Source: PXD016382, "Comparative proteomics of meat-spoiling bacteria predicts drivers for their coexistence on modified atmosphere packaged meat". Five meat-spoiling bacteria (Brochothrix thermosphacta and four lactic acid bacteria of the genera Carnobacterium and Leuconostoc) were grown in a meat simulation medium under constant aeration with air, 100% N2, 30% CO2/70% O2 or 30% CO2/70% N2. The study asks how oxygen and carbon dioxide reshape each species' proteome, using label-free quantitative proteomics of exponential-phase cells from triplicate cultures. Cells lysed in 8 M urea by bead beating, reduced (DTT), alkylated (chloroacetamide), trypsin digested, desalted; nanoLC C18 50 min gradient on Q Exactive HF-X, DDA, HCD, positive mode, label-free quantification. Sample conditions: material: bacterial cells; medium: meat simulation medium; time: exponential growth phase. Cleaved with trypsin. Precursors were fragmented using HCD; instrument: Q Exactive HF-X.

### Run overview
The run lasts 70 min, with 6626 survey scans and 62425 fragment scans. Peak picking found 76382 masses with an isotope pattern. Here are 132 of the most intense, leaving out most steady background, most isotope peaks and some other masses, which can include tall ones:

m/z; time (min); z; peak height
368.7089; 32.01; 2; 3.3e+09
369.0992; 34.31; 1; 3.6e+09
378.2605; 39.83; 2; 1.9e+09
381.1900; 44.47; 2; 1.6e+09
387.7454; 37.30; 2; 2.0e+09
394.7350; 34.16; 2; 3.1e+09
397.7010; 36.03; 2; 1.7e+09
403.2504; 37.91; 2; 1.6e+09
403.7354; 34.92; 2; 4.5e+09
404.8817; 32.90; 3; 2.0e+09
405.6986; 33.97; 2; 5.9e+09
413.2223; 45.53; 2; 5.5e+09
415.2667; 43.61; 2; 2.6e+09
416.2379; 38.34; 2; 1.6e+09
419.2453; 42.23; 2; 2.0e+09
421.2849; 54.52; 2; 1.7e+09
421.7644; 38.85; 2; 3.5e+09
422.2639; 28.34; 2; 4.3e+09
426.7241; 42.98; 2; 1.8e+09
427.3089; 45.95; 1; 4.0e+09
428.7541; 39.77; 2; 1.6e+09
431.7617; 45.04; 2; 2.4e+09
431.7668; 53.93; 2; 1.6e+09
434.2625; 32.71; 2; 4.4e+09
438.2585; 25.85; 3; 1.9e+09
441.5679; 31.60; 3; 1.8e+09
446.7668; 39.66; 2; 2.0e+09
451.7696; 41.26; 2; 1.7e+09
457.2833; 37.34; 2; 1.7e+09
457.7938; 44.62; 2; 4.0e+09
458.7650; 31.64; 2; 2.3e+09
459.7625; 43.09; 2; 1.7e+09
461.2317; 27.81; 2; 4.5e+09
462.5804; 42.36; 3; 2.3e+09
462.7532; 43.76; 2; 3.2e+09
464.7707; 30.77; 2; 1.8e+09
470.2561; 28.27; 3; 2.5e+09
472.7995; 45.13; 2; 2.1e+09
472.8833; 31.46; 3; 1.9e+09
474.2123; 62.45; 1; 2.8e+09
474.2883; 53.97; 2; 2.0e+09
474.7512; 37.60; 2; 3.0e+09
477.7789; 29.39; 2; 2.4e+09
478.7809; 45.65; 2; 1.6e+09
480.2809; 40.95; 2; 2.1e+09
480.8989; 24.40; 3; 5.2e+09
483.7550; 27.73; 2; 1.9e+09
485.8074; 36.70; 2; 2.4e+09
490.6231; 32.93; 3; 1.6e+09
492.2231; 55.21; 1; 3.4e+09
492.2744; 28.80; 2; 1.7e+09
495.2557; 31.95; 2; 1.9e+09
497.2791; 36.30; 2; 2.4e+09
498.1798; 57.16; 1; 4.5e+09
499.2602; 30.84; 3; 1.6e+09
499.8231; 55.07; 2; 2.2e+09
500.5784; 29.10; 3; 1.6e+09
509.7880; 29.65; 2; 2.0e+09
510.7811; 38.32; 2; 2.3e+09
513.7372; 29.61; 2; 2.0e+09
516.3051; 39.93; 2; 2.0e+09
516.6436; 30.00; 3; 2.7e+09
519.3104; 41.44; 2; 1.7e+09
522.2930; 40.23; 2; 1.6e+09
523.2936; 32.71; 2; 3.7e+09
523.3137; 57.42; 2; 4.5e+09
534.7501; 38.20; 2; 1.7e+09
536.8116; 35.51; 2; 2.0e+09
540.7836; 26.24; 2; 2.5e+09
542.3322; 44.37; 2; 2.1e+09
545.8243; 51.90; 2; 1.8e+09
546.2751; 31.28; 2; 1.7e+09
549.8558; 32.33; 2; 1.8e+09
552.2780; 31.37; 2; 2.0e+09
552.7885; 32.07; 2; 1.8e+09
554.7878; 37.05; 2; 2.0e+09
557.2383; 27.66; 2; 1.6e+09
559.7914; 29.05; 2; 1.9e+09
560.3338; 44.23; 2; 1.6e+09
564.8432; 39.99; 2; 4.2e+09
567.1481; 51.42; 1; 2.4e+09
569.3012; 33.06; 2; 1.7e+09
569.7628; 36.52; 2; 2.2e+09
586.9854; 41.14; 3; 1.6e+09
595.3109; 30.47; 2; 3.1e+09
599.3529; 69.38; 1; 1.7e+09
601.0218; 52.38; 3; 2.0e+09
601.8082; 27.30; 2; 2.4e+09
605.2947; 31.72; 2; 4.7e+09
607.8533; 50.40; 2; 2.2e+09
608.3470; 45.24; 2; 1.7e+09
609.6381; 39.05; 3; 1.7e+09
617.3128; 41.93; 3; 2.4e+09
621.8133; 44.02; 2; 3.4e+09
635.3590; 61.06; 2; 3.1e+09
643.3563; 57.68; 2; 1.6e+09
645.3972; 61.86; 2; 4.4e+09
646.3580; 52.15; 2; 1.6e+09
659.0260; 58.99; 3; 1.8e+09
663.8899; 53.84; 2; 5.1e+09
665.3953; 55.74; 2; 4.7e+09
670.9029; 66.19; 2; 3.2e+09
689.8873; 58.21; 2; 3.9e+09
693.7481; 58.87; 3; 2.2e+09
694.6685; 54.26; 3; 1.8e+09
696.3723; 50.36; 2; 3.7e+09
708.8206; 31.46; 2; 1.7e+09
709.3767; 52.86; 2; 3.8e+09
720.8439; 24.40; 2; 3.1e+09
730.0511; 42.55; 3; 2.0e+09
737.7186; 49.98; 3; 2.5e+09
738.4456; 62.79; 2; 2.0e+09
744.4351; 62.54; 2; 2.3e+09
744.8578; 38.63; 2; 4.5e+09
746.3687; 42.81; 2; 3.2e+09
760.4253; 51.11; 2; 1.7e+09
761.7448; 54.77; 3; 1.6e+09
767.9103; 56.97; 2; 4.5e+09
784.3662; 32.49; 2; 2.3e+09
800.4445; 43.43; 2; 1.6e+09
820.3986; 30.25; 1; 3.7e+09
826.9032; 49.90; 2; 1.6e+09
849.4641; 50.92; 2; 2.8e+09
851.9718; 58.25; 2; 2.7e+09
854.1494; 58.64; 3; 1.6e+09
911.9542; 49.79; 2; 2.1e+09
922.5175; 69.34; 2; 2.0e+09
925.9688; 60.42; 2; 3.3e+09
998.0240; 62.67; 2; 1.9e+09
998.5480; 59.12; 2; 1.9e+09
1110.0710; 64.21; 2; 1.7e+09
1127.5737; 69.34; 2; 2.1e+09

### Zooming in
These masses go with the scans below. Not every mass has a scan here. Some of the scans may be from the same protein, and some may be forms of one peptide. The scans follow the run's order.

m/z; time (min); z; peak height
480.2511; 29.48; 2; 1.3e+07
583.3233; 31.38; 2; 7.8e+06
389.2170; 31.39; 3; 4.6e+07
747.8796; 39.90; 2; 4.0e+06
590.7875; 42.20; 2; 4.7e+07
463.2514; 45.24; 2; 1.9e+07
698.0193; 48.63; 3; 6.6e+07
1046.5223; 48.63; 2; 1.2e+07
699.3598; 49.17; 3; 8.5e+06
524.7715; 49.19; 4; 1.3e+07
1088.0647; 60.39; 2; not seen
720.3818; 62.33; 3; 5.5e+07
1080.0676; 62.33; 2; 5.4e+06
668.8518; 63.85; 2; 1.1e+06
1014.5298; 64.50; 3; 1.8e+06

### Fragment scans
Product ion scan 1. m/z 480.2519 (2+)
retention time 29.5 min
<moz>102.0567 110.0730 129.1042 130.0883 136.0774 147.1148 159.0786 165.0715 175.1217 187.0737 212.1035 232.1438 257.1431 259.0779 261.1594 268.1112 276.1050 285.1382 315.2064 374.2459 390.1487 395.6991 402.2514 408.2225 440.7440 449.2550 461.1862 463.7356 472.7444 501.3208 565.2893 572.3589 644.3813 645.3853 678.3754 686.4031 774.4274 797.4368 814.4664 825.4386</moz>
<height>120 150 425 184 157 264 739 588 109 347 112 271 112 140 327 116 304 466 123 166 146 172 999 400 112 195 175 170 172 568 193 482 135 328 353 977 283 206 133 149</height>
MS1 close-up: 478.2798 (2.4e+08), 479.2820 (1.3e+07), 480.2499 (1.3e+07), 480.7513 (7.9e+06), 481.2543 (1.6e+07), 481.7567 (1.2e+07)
ID: DAEGNVIGGK [high]
From: Methionine--tRNA ligase (metG, A0AAW9JS14)
Fragment ions: y1 147.1148; y3 261.1594; y4 374.2459; y7 644.3813; b2 187.0737; y1-H2O 129.1042; y1-NH3 130.0883; a2 159.0786; immonium E 102.0567

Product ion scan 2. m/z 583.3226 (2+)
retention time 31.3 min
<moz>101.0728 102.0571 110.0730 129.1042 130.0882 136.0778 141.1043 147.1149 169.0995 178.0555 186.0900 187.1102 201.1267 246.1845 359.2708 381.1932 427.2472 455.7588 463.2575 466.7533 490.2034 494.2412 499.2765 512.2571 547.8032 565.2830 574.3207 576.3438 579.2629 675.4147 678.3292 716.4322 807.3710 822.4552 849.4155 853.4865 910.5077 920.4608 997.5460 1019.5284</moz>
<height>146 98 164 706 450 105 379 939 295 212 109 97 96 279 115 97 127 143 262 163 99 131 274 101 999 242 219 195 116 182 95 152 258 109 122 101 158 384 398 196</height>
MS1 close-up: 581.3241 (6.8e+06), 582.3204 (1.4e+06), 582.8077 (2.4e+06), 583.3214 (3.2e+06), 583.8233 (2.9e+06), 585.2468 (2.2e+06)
ID: APSGHEVELVK [high]
From: Methionine--tRNA ligase (metG, A0AAW9JS14)
Fragment ions: y1 147.1149; y2 246.1845; y3 359.2708; y6 716.4322; y7 853.4865; y7²⁺ 427.2472; y8 910.5077; y8²⁺ 455.7588; y9 997.5460; y9²⁺ 499.2765; y10²⁺ 547.8032; b2 169.0995; b6 579.2629; b7 678.3292; b8 807.3710; b9 920.4608; b10 1019.5284; y1-H2O 129.1042; y1-NH3 130.0882; a2 141.1043; parent-H2O²⁺ 574.3207; immonium E 102.0571; immonium H 110.0730

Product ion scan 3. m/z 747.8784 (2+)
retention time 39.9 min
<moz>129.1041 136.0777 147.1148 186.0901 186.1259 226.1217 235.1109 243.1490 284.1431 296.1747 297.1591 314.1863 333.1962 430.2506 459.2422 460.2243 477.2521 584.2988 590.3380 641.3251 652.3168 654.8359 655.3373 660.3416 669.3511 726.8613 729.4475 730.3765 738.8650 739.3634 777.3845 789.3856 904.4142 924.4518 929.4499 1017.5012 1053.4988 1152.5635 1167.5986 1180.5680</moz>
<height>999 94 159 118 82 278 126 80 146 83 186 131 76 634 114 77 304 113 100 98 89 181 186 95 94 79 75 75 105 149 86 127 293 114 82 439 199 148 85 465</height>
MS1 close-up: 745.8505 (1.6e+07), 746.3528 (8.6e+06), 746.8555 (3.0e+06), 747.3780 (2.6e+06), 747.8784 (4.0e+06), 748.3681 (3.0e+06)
ID: ANKYIDETEPWK picked at isotope +1 [high]
From: Methionine--tRNA ligase (metG, A0AAW9JS14)
Fragment ions: y1 147.1148; y2 333.1962; y3 430.2506; y5 660.3416; y6 789.3856; y7 904.4142; y8 1017.5012; y9 1180.5680; y10²⁺ 654.8359; b2 186.0901; b3 314.1863; b4 477.2521; b5 590.3380; y1-H2O 129.1041; b3-H2O 296.1747; b3-NH3 297.1591; b4-H2O 459.2422; b4-NH3 460.2243; parent-NH3²⁺ 738.8650; internal-NK 243.1490; internal-PW 284.1431; immonium Y 136.0777; y10²⁺ 13C 655.3373; parent-NH3²⁺ 13C 739.3634

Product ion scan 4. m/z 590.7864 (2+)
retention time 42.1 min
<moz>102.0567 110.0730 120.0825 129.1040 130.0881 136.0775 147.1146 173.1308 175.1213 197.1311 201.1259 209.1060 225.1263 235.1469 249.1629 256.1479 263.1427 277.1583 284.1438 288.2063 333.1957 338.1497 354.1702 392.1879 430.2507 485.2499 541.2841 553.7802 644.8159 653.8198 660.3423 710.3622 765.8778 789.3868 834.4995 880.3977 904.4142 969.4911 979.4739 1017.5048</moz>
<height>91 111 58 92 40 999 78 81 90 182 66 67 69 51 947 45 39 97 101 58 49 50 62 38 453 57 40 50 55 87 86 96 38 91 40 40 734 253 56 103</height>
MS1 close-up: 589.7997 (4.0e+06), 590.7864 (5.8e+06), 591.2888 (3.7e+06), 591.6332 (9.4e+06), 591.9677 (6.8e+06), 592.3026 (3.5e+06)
ID: YIDETEPWK [high]
From: Methionine--tRNA ligase (metG, A0AAW9JS14)
Fragment ions: y1 147.1146; y2 333.1957; y3 430.2507; y5 660.3423; y6 789.3868; y7 904.4142; y8 1017.5048; b2 277.1583; b3 392.1879; y1-H2O 129.1040; y1-NH3 130.0881; y4-H2O 541.2841; a2 249.1629; internal-PW-CO 256.1479; internal-PW 284.1438; immonium E 102.0567; immonium Y 136.0775

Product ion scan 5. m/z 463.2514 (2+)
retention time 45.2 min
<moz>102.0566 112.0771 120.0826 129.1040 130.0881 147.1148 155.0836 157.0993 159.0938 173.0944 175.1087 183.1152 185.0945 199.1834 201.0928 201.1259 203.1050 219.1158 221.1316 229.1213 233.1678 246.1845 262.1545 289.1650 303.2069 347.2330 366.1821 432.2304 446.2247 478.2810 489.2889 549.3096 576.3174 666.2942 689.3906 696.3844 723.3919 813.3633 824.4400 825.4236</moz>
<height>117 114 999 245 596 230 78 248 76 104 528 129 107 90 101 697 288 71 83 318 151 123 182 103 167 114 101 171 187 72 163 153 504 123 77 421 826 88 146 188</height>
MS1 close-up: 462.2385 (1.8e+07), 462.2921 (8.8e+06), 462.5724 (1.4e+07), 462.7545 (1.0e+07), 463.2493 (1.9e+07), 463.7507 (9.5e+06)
ID: TTFSWGVK [high]
From: Methionine--tRNA ligase (metG, A0AAW9JS14)
Fragment ions: y1 147.1148; y2 246.1845; y3 303.2069; y4 489.2889; y5 576.3174; y6 723.3919; y7 824.4400; b2 203.1050; y1-H2O 129.1040; y1-NH3 130.0881; b2-H2O 185.0945; a2 175.1087; internal-GV 157.0993; immonium F 120.0826; immonium W 159.0938
Looks chimeric with: VEFAMTVK/2 at m/z 462.75, with b2 229.1213; y3 347.2330; y5 549.3096; y6 696.3844; y7 825.4236

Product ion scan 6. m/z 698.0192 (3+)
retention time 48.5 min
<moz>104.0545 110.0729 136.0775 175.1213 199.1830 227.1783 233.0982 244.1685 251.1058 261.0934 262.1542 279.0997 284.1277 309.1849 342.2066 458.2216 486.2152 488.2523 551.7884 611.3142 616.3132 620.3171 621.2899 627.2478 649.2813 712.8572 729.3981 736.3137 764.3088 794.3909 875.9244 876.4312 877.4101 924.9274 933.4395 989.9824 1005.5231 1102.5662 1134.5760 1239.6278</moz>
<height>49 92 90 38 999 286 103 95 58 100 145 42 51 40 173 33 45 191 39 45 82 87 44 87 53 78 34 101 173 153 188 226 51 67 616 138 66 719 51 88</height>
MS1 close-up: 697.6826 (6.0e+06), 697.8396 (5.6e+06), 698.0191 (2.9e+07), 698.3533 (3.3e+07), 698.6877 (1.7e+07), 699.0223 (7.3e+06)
ID: LLDYYNAHPEFIQPESR [high]
From: Methionine--tRNA ligase (metG, A0AAW9JS14)
Fragment ions: y1 175.1213; y2 262.1542; y4 488.2523; y5 616.3132; y6 729.3981; y9 1102.5662; y9²⁺ 551.7884; y10 1239.6278; y10²⁺ 620.3171; y12²⁺ 712.8572; y13²⁺ 794.3909; y14²⁺ 875.9244; y15²⁺ 933.4395; y16²⁺ 989.9824; b2 227.1783; b3 342.2066; y10-H2O²⁺ 611.3142; y15-NH3²⁺ 924.9274; a2 199.1830; internal-DY-CO 251.1058; internal-DY 279.0997; internal-YNAH 486.2152; immonium H 110.0729; immonium Y 136.0775; y14²⁺ 13C 876.4312

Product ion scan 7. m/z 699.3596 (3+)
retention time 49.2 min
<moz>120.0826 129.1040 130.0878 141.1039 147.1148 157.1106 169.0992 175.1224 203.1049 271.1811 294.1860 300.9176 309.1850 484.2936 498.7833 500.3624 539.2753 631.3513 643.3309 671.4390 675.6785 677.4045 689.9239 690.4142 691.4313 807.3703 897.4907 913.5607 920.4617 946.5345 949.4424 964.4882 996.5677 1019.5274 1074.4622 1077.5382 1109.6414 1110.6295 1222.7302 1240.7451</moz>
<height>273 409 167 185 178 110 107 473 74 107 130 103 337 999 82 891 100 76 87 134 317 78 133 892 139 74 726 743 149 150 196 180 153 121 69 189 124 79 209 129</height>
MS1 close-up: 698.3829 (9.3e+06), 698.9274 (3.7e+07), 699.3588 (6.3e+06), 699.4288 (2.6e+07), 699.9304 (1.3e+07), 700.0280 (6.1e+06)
Relative to scan 2, this peptide measures about 930.43 Da heavier. Shared peaks include scan 2's b2, b8, b9, b10 and y1. Shifted by that mass, divided by the ion's charge: that scan's y9²⁺ to 964.4882 (y16²⁺ here).
ID: APSGHEVELVKEESYFFK [fairly high]
From: Methionine--tRNA ligase (metG, A0AAW9JS14)
Fragment ions: y1 147.1148; y2 294.1860; y7 949.4424; y8 1077.5382; y8²⁺ 539.2753; y16²⁺ 964.4882; y16³⁺ 643.3309; y17³⁺ 675.6785; b2 169.0992; b8 807.3703; b9 920.4617; b10 1019.5274; y1-H2O 129.1040; y1-NH3 130.0878; a2 141.1039; immonium F 120.0826

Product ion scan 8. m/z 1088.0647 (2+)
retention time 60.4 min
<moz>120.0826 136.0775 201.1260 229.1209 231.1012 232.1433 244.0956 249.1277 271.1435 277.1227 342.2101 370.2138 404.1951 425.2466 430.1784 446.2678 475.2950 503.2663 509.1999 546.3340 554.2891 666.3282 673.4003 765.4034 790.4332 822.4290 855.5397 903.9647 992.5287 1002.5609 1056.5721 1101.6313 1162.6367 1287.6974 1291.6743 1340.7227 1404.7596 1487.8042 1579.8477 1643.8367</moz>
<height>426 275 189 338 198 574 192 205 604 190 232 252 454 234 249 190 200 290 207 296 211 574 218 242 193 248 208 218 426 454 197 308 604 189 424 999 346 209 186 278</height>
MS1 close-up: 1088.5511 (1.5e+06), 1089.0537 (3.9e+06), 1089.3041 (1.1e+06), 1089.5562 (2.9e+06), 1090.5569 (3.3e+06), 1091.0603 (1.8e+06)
ID: GNVVYPEM(ox)LVEHFGLDALR [low] / PSVSIQEAMDKQLTADRER picked at isotope +1 [very low]
Different peptides fit this precursor.
From: Methionine--tRNA ligase (metG, A0AAW9JS14), if the peptide is right
Fragment ions (best match): b3 271.1435; b4 370.2138; y3-NH3 342.2101; immonium F 120.0826; immonium Y 136.0775

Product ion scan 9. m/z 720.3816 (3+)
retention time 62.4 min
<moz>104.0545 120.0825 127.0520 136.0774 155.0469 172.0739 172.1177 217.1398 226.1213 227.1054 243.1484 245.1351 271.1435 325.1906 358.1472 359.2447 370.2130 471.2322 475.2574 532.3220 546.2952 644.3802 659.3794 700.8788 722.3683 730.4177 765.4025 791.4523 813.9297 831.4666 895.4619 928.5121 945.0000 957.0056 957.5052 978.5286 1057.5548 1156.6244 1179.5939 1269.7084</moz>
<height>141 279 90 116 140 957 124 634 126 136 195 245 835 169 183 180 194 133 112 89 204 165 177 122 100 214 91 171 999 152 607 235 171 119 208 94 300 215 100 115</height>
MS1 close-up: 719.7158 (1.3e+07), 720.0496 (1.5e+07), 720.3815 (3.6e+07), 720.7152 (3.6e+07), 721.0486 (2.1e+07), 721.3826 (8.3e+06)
ID: GNVVYPEMLVEHFGLDALR [high]
From: Methionine--tRNA ligase (metG, A0AAW9JS14)
Fragment ions: y3 359.2447; y6 644.3802; y7 791.4523; y8 928.5121; y9 1057.5548; y10 1156.6244; y11 1269.7084; y12²⁺ 700.8788; y13²⁺ 765.4025; y14²⁺ 813.9297; y15²⁺ 895.4619; y16²⁺ 945.0000; b2 172.0739; b3 271.1435; b4 370.2130; b2-NH3 155.0469; a3 243.1484; internal-PE 227.1054; internal-PEM 358.1472; internal-PEML 471.2322; immonium M 104.0545; immonium F 120.0825; immonium Y 136.0774
Looks chimeric with: MLADIAVHDAAAFTALAEQAK/3 at m/z 719.72, with b2 245.1351; y4 475.2574; y5 546.2952; y6 659.3794; y7 730.4177; y8 831.4666; b12 1179.5939

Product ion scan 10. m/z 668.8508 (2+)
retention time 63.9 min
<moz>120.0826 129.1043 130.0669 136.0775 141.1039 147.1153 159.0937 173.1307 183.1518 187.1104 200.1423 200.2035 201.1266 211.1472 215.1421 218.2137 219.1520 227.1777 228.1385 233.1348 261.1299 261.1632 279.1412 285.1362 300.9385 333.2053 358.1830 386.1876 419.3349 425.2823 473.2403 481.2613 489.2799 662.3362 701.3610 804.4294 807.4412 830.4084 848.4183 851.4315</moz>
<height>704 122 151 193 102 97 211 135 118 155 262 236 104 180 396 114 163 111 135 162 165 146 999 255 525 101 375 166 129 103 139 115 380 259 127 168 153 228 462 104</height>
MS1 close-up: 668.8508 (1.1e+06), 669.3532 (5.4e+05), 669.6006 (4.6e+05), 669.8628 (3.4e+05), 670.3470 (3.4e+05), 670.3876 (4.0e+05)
ID: FHTIYWPIM(ox)L [high]
From: Methionine--tRNA ligase (metG, A0AAW9JS14)
Fragment ions: y2 279.1412; y4 489.2799; b2 285.1362; b3 386.1876; b5 662.3362; b6 848.4183; b7²⁺ 473.2403; y2-CH4SO 215.1421; y2-H2O 261.1299; y4-CH4SO 425.2823; b4-H2O 481.2613; b6-H2O 830.4084; internal-PI-CO 183.1518; internal-PI 211.1472; internal-PIM(ox) 358.1830; immonium F 120.0826; immonium Y 136.0775; immonium W 159.0937

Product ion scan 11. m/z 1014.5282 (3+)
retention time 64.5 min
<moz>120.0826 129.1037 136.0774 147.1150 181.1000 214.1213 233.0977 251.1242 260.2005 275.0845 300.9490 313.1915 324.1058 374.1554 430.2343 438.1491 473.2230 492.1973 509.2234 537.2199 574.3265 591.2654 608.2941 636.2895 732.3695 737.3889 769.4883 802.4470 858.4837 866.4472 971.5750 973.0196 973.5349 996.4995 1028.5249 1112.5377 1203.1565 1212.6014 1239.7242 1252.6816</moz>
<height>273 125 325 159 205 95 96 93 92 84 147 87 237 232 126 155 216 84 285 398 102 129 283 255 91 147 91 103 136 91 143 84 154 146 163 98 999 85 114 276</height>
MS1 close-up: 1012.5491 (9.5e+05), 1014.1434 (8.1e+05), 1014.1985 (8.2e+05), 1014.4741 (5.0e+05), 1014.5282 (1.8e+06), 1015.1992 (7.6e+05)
ID: YC(cam)GGVVPTYVGDVTAFDAPLKAVADEVVK picked at isotope +1 [fairly high]
From: Methionine--tRNA ligase (metG, A0AAW9JS14)
Fragment ions: y1 147.1150; y19²⁺ 973.0196; y23²⁺ 1203.1565; y24²⁺ 1252.6816; b2 324.1058; b4 438.1491; b5 537.2199; b6 636.2895; y1-H2O 129.1037; a5 509.2234; a6 608.2941; internal-GGV 214.1213; internal-C(cam)GG 275.0845; internal-GGVV 313.1915; internal-C(cam)GGV 374.1554; immonium F 120.0826; immonium Y 136.0774

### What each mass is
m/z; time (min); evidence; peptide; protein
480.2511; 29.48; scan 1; DAEGNVIGGK; metG
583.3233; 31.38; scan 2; APSGHEVELVK; metG
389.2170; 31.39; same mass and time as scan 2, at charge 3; APSGHEVELVK; metG
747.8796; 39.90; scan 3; ANKYIDETEPWK picked at isotope +1; metG
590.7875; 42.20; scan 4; YIDETEPWK; metG
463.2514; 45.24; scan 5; TTFSWGVK; metG
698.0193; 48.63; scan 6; LLDYYNAHPEFIQPESR; metG
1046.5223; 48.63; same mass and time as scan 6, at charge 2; LLDYYNAHPEFIQPESR; metG
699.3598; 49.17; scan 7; APSGHEVELVKEESYFFK; metG
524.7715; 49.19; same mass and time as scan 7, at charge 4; APSGHEVELVKEESYFFK; metG
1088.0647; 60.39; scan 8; GNVVYPEM(ox)LVEHFGLDALR (only a guess); metG, if the peptide is right
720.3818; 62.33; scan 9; GNVVYPEMLVEHFGLDALR; metG
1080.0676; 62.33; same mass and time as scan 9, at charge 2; GNVVYPEMLVEHFGLDALR; metG
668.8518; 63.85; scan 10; FHTIYWPIM(ox)L; metG
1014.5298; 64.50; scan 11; YC(cam)GGVVPTYVGDVTAFDAPLKAVADEVVK picked at isotope +1; metG

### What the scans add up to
- Scans 1, 2, 3, 4, 5, 6, 7, 9, 10 and 11: 10 peptides of Methionine--tRNA ligase (metG, A0AAW9JS14). These scans cover residues 147-174, 182-198, 219-226, 277-286, 315-333, 379-407 and 432-443 of its 671 residues. Scan 8 may belong here too.